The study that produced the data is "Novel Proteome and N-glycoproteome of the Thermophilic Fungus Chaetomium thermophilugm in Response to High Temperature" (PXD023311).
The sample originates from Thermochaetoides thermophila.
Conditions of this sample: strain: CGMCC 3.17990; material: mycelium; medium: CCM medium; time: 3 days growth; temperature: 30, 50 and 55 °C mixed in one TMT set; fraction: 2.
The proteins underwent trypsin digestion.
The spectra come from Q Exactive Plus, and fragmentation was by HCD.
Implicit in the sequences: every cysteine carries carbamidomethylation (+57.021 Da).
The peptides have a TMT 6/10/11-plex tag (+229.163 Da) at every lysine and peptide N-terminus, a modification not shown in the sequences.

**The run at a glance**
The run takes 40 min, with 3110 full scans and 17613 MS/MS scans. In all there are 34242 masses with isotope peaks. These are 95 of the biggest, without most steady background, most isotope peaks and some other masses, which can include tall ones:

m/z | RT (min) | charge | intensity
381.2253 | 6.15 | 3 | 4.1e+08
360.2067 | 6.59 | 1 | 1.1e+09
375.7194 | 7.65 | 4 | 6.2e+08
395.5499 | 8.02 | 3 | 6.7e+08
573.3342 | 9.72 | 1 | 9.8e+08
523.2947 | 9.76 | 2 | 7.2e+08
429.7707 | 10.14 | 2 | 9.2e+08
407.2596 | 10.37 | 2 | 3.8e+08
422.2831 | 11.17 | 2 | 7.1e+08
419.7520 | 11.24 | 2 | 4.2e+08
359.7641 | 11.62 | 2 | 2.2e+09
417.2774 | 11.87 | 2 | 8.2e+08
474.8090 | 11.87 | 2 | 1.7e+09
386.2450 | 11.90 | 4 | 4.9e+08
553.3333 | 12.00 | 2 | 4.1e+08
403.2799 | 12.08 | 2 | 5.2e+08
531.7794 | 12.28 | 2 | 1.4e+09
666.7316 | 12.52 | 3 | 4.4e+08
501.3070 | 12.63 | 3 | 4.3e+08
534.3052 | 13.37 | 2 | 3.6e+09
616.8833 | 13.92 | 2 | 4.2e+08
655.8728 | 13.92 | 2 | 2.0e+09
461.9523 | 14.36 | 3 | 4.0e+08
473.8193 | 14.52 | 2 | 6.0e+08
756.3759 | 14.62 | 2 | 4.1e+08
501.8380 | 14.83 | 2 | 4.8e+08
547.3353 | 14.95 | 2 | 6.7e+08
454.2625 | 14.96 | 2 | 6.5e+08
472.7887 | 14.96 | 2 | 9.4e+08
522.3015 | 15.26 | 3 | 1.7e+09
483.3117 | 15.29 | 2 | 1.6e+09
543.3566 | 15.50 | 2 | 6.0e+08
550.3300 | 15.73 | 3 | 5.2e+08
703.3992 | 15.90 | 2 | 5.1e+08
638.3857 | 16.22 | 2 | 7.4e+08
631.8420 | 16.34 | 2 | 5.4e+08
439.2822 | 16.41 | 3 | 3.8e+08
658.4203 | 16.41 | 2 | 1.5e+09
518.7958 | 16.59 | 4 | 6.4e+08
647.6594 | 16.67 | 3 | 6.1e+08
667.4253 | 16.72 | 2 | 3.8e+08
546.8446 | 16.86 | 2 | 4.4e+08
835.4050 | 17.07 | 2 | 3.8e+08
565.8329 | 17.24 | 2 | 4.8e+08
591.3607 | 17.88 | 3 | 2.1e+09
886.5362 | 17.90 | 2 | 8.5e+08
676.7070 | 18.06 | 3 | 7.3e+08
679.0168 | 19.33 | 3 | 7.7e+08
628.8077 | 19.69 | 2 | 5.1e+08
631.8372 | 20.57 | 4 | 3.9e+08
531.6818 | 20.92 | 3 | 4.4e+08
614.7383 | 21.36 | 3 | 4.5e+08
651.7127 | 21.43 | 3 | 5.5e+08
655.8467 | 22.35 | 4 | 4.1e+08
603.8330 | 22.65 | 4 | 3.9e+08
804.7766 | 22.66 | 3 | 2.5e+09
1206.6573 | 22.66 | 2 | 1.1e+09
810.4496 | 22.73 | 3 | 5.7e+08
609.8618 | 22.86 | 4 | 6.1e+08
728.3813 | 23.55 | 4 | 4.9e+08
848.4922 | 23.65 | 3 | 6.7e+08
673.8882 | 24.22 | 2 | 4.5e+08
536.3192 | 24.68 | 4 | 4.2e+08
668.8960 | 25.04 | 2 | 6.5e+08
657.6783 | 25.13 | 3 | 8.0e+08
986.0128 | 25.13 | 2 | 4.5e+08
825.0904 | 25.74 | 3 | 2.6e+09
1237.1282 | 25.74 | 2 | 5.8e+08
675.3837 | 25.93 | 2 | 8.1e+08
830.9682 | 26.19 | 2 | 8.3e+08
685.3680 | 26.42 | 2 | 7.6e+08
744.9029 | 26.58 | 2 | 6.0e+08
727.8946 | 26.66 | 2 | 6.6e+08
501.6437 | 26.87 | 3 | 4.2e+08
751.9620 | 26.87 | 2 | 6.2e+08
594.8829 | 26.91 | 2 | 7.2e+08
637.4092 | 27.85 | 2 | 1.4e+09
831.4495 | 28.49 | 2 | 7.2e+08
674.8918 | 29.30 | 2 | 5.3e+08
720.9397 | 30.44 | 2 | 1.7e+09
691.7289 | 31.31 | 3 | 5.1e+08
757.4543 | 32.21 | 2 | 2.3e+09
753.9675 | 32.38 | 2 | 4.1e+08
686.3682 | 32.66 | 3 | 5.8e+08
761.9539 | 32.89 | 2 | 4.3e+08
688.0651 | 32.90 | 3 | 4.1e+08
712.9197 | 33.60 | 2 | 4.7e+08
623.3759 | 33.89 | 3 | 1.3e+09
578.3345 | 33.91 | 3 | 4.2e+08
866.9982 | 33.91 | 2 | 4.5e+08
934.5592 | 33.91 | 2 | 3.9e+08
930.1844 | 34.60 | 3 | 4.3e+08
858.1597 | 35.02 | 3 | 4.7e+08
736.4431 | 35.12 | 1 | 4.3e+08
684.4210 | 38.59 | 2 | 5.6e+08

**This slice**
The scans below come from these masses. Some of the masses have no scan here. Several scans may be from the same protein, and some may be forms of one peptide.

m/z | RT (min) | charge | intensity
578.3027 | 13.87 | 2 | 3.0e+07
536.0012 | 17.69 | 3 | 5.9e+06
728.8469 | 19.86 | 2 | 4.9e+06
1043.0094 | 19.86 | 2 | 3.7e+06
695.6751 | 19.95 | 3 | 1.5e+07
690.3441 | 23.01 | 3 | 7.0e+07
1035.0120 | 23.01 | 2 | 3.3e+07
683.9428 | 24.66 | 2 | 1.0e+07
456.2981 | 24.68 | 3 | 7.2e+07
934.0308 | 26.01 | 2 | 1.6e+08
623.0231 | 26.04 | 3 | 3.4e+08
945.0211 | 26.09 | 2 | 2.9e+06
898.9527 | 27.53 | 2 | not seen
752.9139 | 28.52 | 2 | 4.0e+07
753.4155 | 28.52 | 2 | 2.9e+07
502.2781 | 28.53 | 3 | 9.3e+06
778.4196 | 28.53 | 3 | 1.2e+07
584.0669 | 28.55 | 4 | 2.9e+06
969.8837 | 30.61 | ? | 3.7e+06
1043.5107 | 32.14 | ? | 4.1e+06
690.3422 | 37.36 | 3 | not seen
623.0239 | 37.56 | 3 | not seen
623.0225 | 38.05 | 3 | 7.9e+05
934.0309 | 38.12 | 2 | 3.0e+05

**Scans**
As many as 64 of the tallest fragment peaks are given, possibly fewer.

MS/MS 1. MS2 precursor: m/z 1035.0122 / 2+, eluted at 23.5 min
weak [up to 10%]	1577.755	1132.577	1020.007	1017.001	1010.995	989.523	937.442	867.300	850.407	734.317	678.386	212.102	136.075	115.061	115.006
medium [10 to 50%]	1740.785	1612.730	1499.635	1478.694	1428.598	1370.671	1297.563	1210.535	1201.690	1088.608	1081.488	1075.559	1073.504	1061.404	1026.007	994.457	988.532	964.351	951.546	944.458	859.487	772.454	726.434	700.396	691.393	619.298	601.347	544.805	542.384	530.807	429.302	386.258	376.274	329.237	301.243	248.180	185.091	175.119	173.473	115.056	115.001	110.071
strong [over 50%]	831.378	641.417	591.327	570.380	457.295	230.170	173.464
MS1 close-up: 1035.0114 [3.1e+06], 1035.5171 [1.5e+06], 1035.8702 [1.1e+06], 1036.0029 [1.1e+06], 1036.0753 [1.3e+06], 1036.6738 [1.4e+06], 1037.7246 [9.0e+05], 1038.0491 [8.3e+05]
Fragment assignments: 175.119 = y1 | 230.170 = tag ion | 301.243 = a1 | 329.237 = b1 | 386.258 = b2 | 429.302 = a3 | 457.295 = b3 | 542.384 = a4 | 570.380 = b4 | 591.327 = y5 | 641.417 = b5 | 772.454 = b6 | 850.407 = y8 | 859.487 = b7 | 937.442 = y9 | 988.532 = b8 | 994.457 = y10 | 1026.007 = parent-H2O++ | 1075.559 = b9 | 1081.488 = y11 | 1132.577 = b10 | 1210.535 = y12 | 1297.563 = y13 | 1428.598 = y14 | 1478.694 = b14 | 1499.635 = y15 | 1577.755 = b15 | 1612.730 = y16 | 1740.785 = y18
Proposed peptide: VGALAMSESGSGSDVVSMR
P(correct): 0.99
Competing matches: n/a

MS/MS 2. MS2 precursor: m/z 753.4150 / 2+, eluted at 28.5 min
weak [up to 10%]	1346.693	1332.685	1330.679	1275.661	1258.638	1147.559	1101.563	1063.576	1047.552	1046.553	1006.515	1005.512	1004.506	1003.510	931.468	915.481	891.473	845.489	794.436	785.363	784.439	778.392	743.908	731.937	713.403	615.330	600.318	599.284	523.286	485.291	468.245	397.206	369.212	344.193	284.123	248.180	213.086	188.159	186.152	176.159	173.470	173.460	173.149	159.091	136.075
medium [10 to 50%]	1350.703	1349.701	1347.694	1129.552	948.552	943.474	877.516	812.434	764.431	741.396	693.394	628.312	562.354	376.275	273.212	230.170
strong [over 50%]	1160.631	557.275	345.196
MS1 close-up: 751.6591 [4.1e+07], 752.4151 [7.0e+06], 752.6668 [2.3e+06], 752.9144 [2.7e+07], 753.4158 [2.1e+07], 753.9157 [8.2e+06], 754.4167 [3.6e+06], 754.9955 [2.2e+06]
Fragment assignments: 159.091 = Imm-W | 213.086 = int. PD | 230.170 = tag ion | 284.123 = int. PDA | 345.196 = b1 | 376.275 = y1 | 397.206 = int. PDAL | 468.245 = int. PDALA | 523.286 = y7-H2O++ | 557.275 = b3 | 562.354 = y2 | 599.284 = int. PDALAM | 600.318 = a4 | 628.312 = b4 | 693.394 = y3 | 713.403 = a5 | 741.396 = b5 | 743.908 = parent-H2O++ | 764.431 = y4 | 784.439 = a6 | 812.434 = b6 | 877.516 = y5 | 915.481 = a7 | 943.474 = b7 | 948.552 = y6 | 1046.553 = y7-NH3 | 1047.552 = y7-NH3 isotope | 1063.576 = y7 | 1101.563 = a8 | 1129.552 = b8 | 1160.631 = y8
Proposed peptide: DPDALAMWK as its M+1 isotope
P(correct): 0.99
Competing matches: n/a

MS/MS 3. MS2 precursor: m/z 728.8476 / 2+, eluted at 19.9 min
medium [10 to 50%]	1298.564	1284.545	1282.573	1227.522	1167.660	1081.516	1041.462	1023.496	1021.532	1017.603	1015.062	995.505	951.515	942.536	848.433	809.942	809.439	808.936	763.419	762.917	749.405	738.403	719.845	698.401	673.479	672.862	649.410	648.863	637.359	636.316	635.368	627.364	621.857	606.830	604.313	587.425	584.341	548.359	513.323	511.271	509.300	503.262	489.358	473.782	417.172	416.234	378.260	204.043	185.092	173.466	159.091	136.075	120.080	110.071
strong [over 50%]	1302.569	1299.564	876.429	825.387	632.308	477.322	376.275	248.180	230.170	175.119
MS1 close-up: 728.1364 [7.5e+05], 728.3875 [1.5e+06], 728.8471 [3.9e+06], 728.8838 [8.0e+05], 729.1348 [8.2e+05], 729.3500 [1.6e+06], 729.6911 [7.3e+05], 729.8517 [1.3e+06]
Fragment assignments: 120.080 = Imm-F | 175.119 = y1 | 230.170 = tag ion | 416.234 = b2 | 417.172 = y4-NH3 | 503.262 = b3 | 604.313 = a4 | 632.308 = b4 | 719.845 = parent-H2O++ | 825.387 = y7 | 848.433 = a6 | 876.429 = b6 | 995.505 = a7 | 1023.496 = b7 | 1041.462 = y9 | 1282.573 = b10
Proposed peptide: GESEPFFGSDR
P(correct): 0.99
Competing matches: n/a

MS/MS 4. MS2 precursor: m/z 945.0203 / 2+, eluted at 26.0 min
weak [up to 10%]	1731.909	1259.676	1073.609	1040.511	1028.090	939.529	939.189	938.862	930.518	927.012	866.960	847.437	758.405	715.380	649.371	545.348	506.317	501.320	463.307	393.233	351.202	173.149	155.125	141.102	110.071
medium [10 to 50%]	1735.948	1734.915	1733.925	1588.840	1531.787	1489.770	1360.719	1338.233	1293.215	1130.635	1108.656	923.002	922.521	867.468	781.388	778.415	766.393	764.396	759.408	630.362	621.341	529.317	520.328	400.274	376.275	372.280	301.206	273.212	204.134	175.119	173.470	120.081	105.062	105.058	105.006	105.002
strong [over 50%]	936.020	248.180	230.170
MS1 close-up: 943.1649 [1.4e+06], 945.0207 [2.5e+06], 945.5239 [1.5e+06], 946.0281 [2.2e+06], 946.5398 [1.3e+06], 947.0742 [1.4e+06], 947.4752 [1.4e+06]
Fragment assignments: 120.081 = Imm-F | 230.170 = tag ion | 273.212 = a1 | 301.206 = b1 | 372.280 = a2 | 376.275 = y1 | 400.274 = b2 | 463.307 = y2 | 501.320 = a3 | 520.328 = y3 | 529.317 = b3 | 621.341 = y10-H2O++ | 630.362 = b4 | 781.388 = b5 | 936.020 = parent-H2O++ | 1108.656 = y9 | 1259.676 = y10 | 1360.719 = y11 | 1489.770 = y12 | 1588.840 = y13
Proposed peptide: AVETEGGFLLTGSK + a sodium ion in place of a proton (+21.982 Da) (site open)
P(correct): 0.90
Competing matches: n/a

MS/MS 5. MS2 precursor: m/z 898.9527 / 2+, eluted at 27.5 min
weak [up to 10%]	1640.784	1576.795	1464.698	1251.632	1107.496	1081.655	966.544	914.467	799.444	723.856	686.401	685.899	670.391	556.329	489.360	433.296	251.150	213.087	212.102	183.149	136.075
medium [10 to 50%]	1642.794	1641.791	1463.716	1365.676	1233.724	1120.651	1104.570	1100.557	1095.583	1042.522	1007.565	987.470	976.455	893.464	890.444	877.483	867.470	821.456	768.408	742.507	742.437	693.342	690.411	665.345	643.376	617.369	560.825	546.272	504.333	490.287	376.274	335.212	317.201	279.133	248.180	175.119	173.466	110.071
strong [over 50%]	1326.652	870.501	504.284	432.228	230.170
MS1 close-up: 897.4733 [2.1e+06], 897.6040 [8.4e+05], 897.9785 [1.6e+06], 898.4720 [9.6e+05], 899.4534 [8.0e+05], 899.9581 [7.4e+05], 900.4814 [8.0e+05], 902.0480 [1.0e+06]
Fragment assignments: 230.170 = tag ion | 317.201 = b1 | 376.274 = y1 | 432.228 = b2 | 504.333 = y2 | 546.272 = b3 | 665.345 = a4 | 690.411 = y3 | 693.342 = b4 | 821.456 = y4 | 890.444 = parent-NH3++ | 976.455 = b7 | 1104.570 = y7 | 1107.496 = b8 | 1251.632 = y8 | 1365.676 = y9
Proposed peptide: SN[+0.9840]NFPADMWQK
P(correct): 0.99
Competing matches: n/a

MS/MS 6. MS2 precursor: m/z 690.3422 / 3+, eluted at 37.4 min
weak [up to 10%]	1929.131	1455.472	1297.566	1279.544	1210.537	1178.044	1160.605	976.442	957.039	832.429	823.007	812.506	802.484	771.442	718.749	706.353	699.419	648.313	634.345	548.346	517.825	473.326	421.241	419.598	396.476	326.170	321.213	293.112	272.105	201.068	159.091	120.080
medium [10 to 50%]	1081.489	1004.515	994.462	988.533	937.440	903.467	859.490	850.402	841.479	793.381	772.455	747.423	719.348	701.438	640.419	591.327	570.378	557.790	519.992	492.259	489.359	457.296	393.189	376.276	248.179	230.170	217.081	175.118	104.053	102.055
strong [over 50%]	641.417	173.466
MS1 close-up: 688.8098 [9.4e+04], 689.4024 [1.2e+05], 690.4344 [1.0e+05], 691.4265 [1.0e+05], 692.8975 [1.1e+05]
Same neutral mass as scan 1, at another charge, but 14 min later. The peaks in common include that scan's y1, y5, y8, y9, y10, y11, y12 and y13.
Fragment assignments: 102.055 = Imm-E | 104.053 = Imm-M | 175.118 = y1 | 217.081 = int. SE | 230.170 = tag ion | 393.189 = y3 | 457.296 = b3 | 492.259 = y4 | 570.378 = b4 | 591.327 = y5 | 641.417 = b5 | 706.353 = y6 | 772.455 = b6 | 793.381 = y7 | 841.479 = b7-H2O | 850.402 = y8 | 859.490 = b7 | 937.440 = y9 | 976.442 = y10-H2O | 988.533 = b8 | 994.462 = y10 | 1081.489 = y11 | 1210.537 = y12 | 1279.544 = y13-H2O | 1297.566 = y13
Proposed peptide: VGALAMSESGSGSDVVSMR
P(correct): 0.99
Competing matches: n/a

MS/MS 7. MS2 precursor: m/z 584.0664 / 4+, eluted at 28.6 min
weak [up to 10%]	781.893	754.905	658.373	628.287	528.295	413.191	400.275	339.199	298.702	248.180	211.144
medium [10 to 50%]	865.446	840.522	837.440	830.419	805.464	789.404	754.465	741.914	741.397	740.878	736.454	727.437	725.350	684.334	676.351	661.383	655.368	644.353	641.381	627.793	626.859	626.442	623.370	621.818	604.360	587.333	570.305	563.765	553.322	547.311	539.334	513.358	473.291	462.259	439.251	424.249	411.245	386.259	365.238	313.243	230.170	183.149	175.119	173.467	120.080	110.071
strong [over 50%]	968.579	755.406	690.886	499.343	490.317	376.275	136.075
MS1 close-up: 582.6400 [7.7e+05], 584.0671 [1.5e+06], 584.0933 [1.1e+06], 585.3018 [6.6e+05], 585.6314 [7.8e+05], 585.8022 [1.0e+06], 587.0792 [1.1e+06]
Fragment assignments: 110.071 = Imm-H | 120.080 = Imm-F | 136.075 = Imm-Y | 183.149 = int. LP-CO | 211.144 = int. LP | 230.170 = tag ion | 376.275 = y1 | 386.259 = b2 | 413.191 = int. QHF | 473.291 = y2-NH3 | 490.317 = y2 | 499.343 = b3 | 553.322 = b8++ | 587.333 = y3-NH3 | 604.360 = y3 | 626.859 = b9++ | 644.353 = y4-NH3 | 655.368 = b10++ | 661.383 = y4 | 690.886 = b11++ | 727.437 = b5 | 755.406 = b12++ | 840.522 = b6 | 865.446 = b14++ | 968.579 = b7
Proposed peptide: GVLPMIQHFGAEYGNNK
P(correct): 0.99
Competing matches: n/a

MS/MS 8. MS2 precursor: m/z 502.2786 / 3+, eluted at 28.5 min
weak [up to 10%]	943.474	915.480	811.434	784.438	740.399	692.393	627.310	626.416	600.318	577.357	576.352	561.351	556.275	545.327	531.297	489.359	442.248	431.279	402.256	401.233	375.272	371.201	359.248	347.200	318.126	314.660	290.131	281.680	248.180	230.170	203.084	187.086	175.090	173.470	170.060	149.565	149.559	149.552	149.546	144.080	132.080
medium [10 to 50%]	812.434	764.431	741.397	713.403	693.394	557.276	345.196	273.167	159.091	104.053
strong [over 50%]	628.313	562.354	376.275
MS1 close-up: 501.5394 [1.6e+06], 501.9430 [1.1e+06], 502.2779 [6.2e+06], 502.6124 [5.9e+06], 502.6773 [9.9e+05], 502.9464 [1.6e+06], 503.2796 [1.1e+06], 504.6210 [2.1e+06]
Fragment assignments: 104.053 = Imm-M | 159.091 = Imm-W | 175.090 = int. AM-CO | 203.084 = int. AM | 230.170 = tag ion | 273.167 = y2-NH3++ | 281.680 = y2++ | 290.131 = int. MW-CO | 318.126 = int. MW | 345.196 = b1 | 347.200 = y3++ | 359.248 = y1-NH3 | 376.275 = y1 | 442.248 = b2 | 545.327 = y2-NH3 | 557.276 = b3 | 562.354 = y2 | 600.318 = a4 | 628.313 = b4 | 693.394 = y3 | 713.403 = a5 | 741.397 = b5 | 764.431 = y4 | 784.438 = a6 | 812.434 = b6 | 915.480 = a7 | 943.474 = b7
Proposed peptide: DPDALAMWK
P(correct): 0.99
Competing matches: n/a

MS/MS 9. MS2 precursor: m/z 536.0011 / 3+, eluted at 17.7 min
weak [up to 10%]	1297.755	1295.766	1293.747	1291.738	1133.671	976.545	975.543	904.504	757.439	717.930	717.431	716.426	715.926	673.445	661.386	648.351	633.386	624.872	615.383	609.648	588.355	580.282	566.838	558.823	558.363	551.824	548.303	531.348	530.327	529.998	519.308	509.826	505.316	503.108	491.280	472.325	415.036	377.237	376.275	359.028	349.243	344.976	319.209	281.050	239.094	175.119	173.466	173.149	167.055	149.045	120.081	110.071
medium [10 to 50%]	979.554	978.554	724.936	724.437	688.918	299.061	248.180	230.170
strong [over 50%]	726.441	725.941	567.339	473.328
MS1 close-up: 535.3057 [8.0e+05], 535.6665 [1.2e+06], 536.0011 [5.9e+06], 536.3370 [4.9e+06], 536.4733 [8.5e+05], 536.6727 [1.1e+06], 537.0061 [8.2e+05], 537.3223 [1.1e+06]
Fragment assignments: 120.081 = Imm-F | 230.170 = tag ion | 349.243 = a1 | 376.275 = y1 | 377.237 = b1 | 473.328 = y2 | 491.280 = b2 | 509.826 = b5++ | 529.998 = parent-H2O+++ | 530.327 = parent-NH3+++ | 548.303 = b3 | 558.363 = y6++ | 558.823 = b6-NH3++ | 567.339 = b6++ | 588.355 = y3 | 615.383 = y7++ | 633.386 = a4 | 661.386 = b4 | 1133.671 = b6
Proposed peptide: FNGLKDPK
P(correct): 0.99
Competing matches: n/a

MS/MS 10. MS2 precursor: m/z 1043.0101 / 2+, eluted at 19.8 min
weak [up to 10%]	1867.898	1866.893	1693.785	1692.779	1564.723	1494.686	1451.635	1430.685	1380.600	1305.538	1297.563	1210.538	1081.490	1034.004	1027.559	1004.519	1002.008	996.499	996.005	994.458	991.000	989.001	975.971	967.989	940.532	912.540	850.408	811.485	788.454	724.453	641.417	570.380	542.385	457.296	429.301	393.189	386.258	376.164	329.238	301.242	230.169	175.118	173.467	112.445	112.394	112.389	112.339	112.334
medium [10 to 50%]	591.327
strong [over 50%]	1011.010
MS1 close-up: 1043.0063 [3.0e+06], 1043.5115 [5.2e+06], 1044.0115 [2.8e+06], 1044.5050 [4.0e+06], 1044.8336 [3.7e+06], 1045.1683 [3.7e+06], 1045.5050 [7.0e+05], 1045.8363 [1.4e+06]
Relative to scan 1, the neutral mass is about 16.00 Da heavier. Shared peaks include scan 1's b5, y1, y5, y8, y10, y11, y12 and y13. Shifted by that mass: scan 1's b6 to 788.454, b8 to 1004.519, b14 to 1494.686.
Fragment assignments: 175.118 = y1 | 230.169 = tag ion | 301.242 = a1 | 329.238 = b1 | 376.164 = y3-NH3 | 386.258 = b2 | 393.189 = y3 | 429.301 = a3 | 457.296 = b3 | 542.385 = a4 | 570.380 = b4 | 591.327 = y5 | 641.417 = b5 | 724.453 = b6-CH4SO | 788.454 = b6 | 811.485 = b7-CH4SO | 850.408 = y8 | 940.532 = b8-CH4SO | 994.458 = y10 | 1004.519 = b8 | 1011.010 = parent-CH4SO++ | 1027.559 = b9-CH4SO | 1034.004 = parent-H2O++ | 1081.490 = y11 | 1210.538 = y12 | 1297.563 = y13 | 1380.600 = y14-CH4SO | 1430.685 = b14-CH4SO | 1451.635 = y15-CH4SO | 1494.686 = b14 | 1564.723 = y16-CH4SO | 1692.779 = y18-CH4SO | 1693.785 = y18-CH4SO isotope
Proposed peptide: VGALAM[+15.9949]SESGSGSDVVSMR
P(correct): 0.99
Competing matches: n/a

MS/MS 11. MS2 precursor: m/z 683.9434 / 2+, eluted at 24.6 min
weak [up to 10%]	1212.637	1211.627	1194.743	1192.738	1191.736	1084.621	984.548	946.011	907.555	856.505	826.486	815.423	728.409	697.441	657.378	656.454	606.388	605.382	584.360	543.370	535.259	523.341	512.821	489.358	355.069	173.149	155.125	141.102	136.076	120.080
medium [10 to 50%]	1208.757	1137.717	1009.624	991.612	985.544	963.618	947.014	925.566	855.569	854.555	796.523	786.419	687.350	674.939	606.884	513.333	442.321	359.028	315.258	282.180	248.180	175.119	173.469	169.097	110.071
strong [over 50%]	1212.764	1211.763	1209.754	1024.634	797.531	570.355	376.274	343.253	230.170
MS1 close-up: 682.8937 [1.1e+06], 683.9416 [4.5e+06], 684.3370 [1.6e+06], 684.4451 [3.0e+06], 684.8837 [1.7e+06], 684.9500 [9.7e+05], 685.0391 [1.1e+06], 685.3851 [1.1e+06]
Fragment assignments: 110.071 = Imm-H | 230.170 = tag ion | 315.258 = a1 | 343.253 = b1 | 376.274 = y1 | 442.321 = b2 | 512.821 = y7++ | 513.333 = y2 | 543.370 = a3 | 570.355 = y3 | 674.939 = parent-H2O++ | 796.523 = y5 | 797.531 = b5 | 854.555 = b6 | 907.555 = y6-H2O | 925.566 = y6 | 963.618 = a7 | 991.612 = b7 | 1024.634 = y7
Proposed peptide: IVELLGHK
P(correct): 0.99
Competing matches: n/a

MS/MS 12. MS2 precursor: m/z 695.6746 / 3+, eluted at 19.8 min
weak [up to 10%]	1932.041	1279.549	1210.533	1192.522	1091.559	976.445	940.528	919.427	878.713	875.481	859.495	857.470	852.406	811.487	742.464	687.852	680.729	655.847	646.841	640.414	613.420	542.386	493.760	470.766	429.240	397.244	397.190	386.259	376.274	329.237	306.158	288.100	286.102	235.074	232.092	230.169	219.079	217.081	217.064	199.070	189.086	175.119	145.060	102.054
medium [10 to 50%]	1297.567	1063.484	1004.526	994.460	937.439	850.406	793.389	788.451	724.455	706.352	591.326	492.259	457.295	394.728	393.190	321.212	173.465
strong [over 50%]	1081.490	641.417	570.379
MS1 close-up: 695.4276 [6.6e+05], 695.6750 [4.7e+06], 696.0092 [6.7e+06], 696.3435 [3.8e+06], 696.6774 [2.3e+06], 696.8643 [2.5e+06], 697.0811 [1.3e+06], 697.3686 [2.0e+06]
The same neutral mass as scan 10, at another charge and at about the same time. Shared peaks include that scan's y1, y3, y5, y8, y10, y11, y12 and y13.
Fragment assignments: 102.054 = Imm-E | 145.060 = int. SG | 175.119 = y1 | 189.086 = int. SE-CO | 199.070 = int. SE-H2O | 217.064 = int. M[+15.9949]S-H2O | 217.081 = int. SE | 219.079 = int. AM[+15.9949] | 230.169 = tag ion | 232.092 = int. SGS | 235.074 = int. M[+15.9949]S | 306.158 = y2 | 329.237 = b1 | 386.259 = b2 | 393.190 = y3 | 457.295 = b3 | 492.259 = y4 | 542.386 = a4 | 570.379 = b4 | 591.326 = y5 | 613.420 = a5 | 641.417 = b5 | 706.352 = y6 | 724.455 = b6-CH4SO | 788.451 = b6 | 793.389 = y7 | 811.487 = b7-CH4SO | 850.406 = y8 | 857.470 = b7-H2O | 875.481 = b7 | 919.427 = y9-H2O | 937.439 = y9 | 940.528 = b8-CH4SO | 976.445 = y10-H2O | 994.460 = y10 | 1004.526 = b8 | 1063.484 = y11-H2O | 1081.490 = y11 | 1091.559 = b9 | 1192.522 = y12-H2O | 1210.533 = y12 | 1279.549 = y13-H2O | 1297.567 = y13
Proposed peptide: VGALAM[+15.9949]SESGSGSDVVSMR
P(correct): 0.99
Competing matches: n/a

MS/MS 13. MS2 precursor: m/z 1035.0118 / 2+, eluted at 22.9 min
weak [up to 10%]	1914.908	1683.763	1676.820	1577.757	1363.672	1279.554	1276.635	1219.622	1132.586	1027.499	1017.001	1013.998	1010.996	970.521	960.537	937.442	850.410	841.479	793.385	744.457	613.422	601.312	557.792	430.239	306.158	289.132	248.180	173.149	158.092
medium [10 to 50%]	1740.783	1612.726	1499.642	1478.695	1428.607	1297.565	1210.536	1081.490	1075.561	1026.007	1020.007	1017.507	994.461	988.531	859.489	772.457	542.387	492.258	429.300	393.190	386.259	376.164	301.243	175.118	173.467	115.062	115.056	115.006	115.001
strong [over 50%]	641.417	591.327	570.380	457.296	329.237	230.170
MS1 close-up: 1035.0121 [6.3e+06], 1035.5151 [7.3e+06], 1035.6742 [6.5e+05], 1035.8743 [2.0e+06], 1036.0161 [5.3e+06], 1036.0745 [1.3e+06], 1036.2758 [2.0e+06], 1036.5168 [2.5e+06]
Same precursor as scan 1. Shared peaks include scan 1's y10, y11, y12, y13, y14, y15, y16 and y18.
Fragment assignments: 158.092 = y1-NH3 | 175.118 = y1 | 230.170 = tag ion | 289.132 = y2-NH3 | 301.243 = a1 | 306.158 = y2 | 329.237 = b1 | 376.164 = y3-NH3 | 386.259 = b2 | 393.190 = y3 | 429.300 = a3 | 457.296 = b3 | 492.258 = y4 | 542.387 = a4 | 570.380 = b4 | 591.327 = y5 | 613.422 = a5 | 641.417 = b5 | 744.457 = a6 | 772.457 = b6 | 793.385 = y7 | 841.479 = b7-H2O | 850.410 = y8 | 859.489 = b7 | 937.442 = y9 | 960.537 = a8 | 970.521 = b8-H2O | 988.531 = b8 | 994.461 = y10 | 1026.007 = parent-H2O++ | 1075.561 = b9 | 1081.490 = y11 | 1132.586 = b10 | 1210.536 = y12 | 1219.622 = b11 | 1276.635 = b12 | 1279.554 = y13-H2O | 1297.565 = y13 | 1363.672 = b13 | 1428.607 = y14 | 1478.695 = b14 | 1499.642 = y15 | 1577.757 = b15 | 1612.726 = y16 | 1676.820 = b16 | 1683.763 = y17 | 1740.783 = y18
Proposed peptide: VGALAMSESGSGSDVVSMR
P(correct): 0.99
Competing matches: n/a

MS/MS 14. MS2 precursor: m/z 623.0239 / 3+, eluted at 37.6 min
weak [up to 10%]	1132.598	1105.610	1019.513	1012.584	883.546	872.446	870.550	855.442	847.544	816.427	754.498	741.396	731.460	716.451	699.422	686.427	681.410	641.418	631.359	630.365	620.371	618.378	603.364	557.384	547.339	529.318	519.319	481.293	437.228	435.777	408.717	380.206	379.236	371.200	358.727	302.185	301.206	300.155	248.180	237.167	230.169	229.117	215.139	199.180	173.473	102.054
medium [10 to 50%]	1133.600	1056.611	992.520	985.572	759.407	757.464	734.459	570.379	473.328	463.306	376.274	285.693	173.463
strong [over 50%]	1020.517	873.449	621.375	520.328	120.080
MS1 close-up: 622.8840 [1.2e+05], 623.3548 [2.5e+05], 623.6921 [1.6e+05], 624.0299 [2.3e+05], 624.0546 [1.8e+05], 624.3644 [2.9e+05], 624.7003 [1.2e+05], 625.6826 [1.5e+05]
Against scan 4, this peptide measures about 21.98 Da lighter. The peaks in common include scan 4's b1, b3, b4, y1, y2 and y3. Moved by the same mass: that scan's b5 to 759.407.
Fragment assignments: 102.054 = Imm-E | 120.080 = Imm-F | 215.139 = int. LT | 229.117 = int. VE | 230.169 = tag ion | 301.206 = b1 | 302.185 = y4-H2O++ | 358.727 = y5-H2O++ | 376.274 = y1 | 463.306 = y2 | 520.328 = y3 | 529.318 = b3 | 603.364 = y4-H2O | 621.375 = y4 | 630.365 = b4 | 716.451 = y5-H2O | 734.459 = y5 | 741.396 = b5-H2O | 759.407 = b5 | 816.427 = b6 | 847.544 = y6 | 855.442 = b7-H2O | 873.449 = b7 | 992.520 = a8 | 1020.517 = b8 | 1105.610 = a9 | 1133.600 = b9
Proposed peptide: AVETEGGFLLTGSK
P(correct): 0.99
Competing matches: n/a

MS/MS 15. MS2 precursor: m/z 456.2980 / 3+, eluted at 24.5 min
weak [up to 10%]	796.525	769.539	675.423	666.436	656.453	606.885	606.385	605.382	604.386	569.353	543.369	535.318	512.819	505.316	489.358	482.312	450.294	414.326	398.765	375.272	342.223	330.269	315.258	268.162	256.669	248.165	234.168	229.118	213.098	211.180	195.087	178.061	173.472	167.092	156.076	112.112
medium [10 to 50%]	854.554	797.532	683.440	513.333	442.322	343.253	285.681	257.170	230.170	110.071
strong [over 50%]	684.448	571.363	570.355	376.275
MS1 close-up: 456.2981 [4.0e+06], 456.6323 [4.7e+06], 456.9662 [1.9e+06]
Same neutral mass as scan 11, in a different charge state and at about the same time. Recurring here: scan 11's b2, b5, b6, y1, y2, y3, y5 and y7++.
Fragment assignments: 110.071 = Imm-H | 167.092 = int. GH-CO | 195.087 = int. GH | 229.118 = int. VE | 230.170 = tag ion | 257.170 = y2++ | 285.681 = y3++ | 315.258 = a1 | 342.223 = y4++ | 343.253 = b1 | 376.275 = y1 | 398.765 = y5++ | 414.326 = a2 | 442.322 = b2 | 450.294 = parent-H2O+++ | 512.819 = y7++ | 513.333 = y2 | 543.369 = a3 | 570.355 = y3 | 571.363 = b3 | 656.453 = a4 | 666.436 = b4-H2O | 683.440 = y4 | 684.448 = b4 | 769.539 = a5 | 796.525 = y5 | 797.532 = b5 | 854.554 = b6
Proposed peptide: IVELLGHK
P(correct): 0.99
Competing matches: n/a

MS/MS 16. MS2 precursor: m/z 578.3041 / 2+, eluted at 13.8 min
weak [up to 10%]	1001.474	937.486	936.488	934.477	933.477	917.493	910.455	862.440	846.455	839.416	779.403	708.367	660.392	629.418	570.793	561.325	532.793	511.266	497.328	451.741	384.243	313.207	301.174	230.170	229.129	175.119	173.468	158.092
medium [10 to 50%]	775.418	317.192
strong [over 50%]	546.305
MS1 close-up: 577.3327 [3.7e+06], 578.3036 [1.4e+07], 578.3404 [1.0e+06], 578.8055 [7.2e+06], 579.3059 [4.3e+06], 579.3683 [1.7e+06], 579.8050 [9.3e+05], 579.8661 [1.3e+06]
Fragment assignments: 158.092 = y1-NH3 | 175.119 = y1 | 229.129 = y2-NH3 | 230.170 = tag ion | 317.192 = y3 | 384.243 = b2-CH4SO | 497.328 = b3-CH4SO | 546.305 = parent-CH4SO++ | 561.325 = b3 | 660.392 = b4-CH4SO | 708.367 = y6 | 775.418 = b5-CH4SO | 779.403 = y7 | 839.416 = b5 | 846.455 = b6-CH4SO | 910.455 = b6 | 917.493 = b7-CH4SO
Proposed peptide: M[+15.9949]ALYDAAR
P(correct): 0.99
Competing matches: n/a

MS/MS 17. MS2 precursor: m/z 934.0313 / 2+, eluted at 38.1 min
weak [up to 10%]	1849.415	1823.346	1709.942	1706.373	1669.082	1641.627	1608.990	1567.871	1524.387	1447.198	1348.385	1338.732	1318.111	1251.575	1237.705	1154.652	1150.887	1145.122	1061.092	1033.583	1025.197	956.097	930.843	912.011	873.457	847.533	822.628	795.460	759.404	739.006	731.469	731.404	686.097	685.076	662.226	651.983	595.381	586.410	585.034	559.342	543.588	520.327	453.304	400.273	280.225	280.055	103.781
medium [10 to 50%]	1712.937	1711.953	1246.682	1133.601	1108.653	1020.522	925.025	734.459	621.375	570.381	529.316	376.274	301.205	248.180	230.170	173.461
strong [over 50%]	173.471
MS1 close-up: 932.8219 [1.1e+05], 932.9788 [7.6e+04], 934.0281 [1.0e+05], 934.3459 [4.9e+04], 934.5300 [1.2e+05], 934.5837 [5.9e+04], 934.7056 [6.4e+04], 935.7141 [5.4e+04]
Same neutral mass as scan 14, in a different charge state. Recurring here: that scan's b7, b8, b9, y1, y3, y4, y5 and y6.
Fragment assignments: 230.170 = tag ion | 301.205 = b1 | 376.274 = y1 | 400.273 = b2 | 520.327 = y3 | 529.316 = b3 | 621.375 = y4 | 734.459 = y5 | 759.404 = b5 | 847.533 = y6 | 873.457 = b7 | 925.025 = parent-H2O++ | 1020.522 = b8 | 1108.653 = y9 | 1133.601 = b9 | 1237.705 = y10 | 1246.682 = b10 | 1338.732 = y11
Proposed peptide: AVETEGGFLLTGSK
P(correct): 0.99
Competing matches: n/a

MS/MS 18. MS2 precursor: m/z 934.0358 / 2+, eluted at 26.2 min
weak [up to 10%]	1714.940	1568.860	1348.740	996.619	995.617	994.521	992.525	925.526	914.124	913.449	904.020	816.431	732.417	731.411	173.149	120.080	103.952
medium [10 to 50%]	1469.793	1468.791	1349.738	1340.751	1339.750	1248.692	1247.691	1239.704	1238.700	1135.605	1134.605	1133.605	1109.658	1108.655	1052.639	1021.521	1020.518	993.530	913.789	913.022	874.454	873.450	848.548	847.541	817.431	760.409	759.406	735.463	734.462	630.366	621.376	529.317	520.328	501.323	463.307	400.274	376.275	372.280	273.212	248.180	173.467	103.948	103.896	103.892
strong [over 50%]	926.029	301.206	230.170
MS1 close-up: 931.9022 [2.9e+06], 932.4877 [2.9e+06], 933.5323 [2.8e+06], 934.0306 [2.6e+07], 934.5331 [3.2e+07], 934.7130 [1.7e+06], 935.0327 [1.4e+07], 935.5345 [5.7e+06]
Same neutral mass as scan 14, at another charge, but 11 min earlier. Recurring here: scan 14's b8, b9, y1, y2, y3, y4, y5 and y6.
Fragment assignments: 120.080 = Imm-F | 230.170 = tag ion | 273.212 = a1 | 301.206 = b1 | 372.280 = a2 | 376.275 = y1 | 400.274 = b2 | 463.307 = y2 | 501.323 = a3 | 520.328 = y3 | 529.317 = b3 | 621.376 = y4 | 630.366 = b4 | 731.411 = a5 | 734.462 = y5 | 759.406 = b5 | 816.431 = b6 | 847.541 = y6 | 873.450 = b7 | 925.526 = parent-NH3++ | 992.525 = a8 | 1020.518 = b8 | 1108.655 = y9 | 1133.605 = b9
Proposed peptide: AVETEGGFLLTGSK
P(correct): 0.90
Competing matches: n/a

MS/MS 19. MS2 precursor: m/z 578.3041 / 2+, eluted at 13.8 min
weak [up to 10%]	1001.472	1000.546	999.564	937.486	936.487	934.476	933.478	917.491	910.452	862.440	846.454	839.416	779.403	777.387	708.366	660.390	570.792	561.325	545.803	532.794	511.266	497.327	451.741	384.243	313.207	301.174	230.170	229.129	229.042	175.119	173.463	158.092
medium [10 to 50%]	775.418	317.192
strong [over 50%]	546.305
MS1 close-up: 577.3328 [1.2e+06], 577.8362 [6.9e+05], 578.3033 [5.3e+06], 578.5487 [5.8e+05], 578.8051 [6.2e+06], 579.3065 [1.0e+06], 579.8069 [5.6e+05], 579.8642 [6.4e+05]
The same precursor as scan 16 and at about the same time. The peaks in common include scan 16's b3, b5, b6, y1, y3, y6 and y7.
Fragment assignments: 158.092 = y1-NH3 | 175.119 = y1 | 229.129 = y2-NH3 | 230.170 = tag ion | 317.192 = y3 | 384.243 = b2-CH4SO | 497.327 = b3-CH4SO | 546.305 = parent-CH4SO++ | 561.325 = b3 | 660.390 = b4-CH4SO | 708.366 = y6 | 775.418 = b5-CH4SO | 779.403 = y7 | 839.416 = b5 | 846.454 = b6-CH4SO | 910.452 = b6 | 917.491 = b7-CH4SO
Proposed peptide: M[+15.9949]ALYDAAR
P(correct): 0.99
Competing matches: n/a

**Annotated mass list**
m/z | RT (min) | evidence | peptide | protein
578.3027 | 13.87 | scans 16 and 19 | M[+15.9949]ALYDAAR | arginine--tRNA ligase (G0S8Q1)
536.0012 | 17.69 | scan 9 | FNGLKDPK | arginine--tRNA ligase (G0S8Q1)
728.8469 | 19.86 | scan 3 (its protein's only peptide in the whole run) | GESEPFFGSDR | Glutathione S-transferase kappa 1 (G0SHE1) (rests on one peptide)
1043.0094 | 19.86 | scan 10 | VGALAM[+15.9949]SESGSGSDVVSMR | Isovaleryl-CoA dehydrogenase-like protein (G0S1E5)
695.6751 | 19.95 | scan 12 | VGALAM[+15.9949]SESGSGSDVVSMR | Isovaleryl-CoA dehydrogenase-like protein (G0S1E5)
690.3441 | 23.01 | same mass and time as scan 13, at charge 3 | VGALAMSESGSGSDVVSMR | Isovaleryl-CoA dehydrogenase-like protein (G0S1E5)
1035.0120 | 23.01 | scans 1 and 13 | VGALAMSESGSGSDVVSMR | Isovaleryl-CoA dehydrogenase-like protein (G0S1E5)
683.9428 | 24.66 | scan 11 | IVELLGHK | arginine--tRNA ligase (G0S8Q1)
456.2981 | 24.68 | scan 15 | IVELLGHK | arginine--tRNA ligase (G0S8Q1)
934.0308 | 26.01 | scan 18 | AVETEGGFLLTGSK | Isovaleryl-CoA dehydrogenase-like protein (G0S1E5)
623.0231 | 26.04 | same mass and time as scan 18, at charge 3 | AVETEGGFLLTGSK | Isovaleryl-CoA dehydrogenase-like protein (G0S1E5)
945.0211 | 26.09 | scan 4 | AVETEGGFLLTGSK with a sodium ion in place of a proton (+21.982 Da); the site is not settled | Isovaleryl-CoA dehydrogenase-like protein (G0S1E5)
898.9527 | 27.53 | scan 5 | SN[+0.9840]NFPADMWQK | Isovaleryl-CoA dehydrogenase-like protein (G0S1E5)
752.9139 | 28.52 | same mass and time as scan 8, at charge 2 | DPDALAMWK | arginine--tRNA ligase (G0S8Q1)
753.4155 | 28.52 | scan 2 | DPDALAMWK as its M+1 isotope | arginine--tRNA ligase (G0S8Q1)
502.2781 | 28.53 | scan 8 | DPDALAMWK | arginine--tRNA ligase (G0S8Q1)
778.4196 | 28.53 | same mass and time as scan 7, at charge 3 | GVLPMIQHFGAEYGNNK | arginine--tRNA ligase (G0S8Q1)
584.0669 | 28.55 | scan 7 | GVLPMIQHFGAEYGNNK | arginine--tRNA ligase (G0S8Q1)
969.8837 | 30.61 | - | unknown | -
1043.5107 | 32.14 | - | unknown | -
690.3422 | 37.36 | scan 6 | VGALAMSESGSGSDVVSMR | Isovaleryl-CoA dehydrogenase-like protein (G0S1E5)
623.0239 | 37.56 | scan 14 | AVETEGGFLLTGSK | Isovaleryl-CoA dehydrogenase-like protein (G0S1E5)
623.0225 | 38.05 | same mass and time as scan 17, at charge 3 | AVETEGGFLLTGSK | Isovaleryl-CoA dehydrogenase-like protein (G0S1E5)
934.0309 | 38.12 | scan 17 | AVETEGGFLLTGSK | Isovaleryl-CoA dehydrogenase-like protein (G0S1E5)

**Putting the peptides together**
- Scans 1, 4, 5, 6, 10, 12, 13, 14, 17 and 18: 3 peptides of Isovaleryl-CoA dehydrogenase-like protein (CTHT_0013310, G0S1E5, Chaetomium thermophilum). These scans cover residues 83-93, 169-187 and 190-203 of its 439 residues.
- Scans 2, 7, 8, 9, 11, 15, 16 and 19: 5 peptides of arginine--tRNA ligase (CTHT_0039930, G0S8Q1, Chaetomium thermophilum). These scans cover residues 127-151, 286-294, 417-424 and 614-621 of its 639 residues.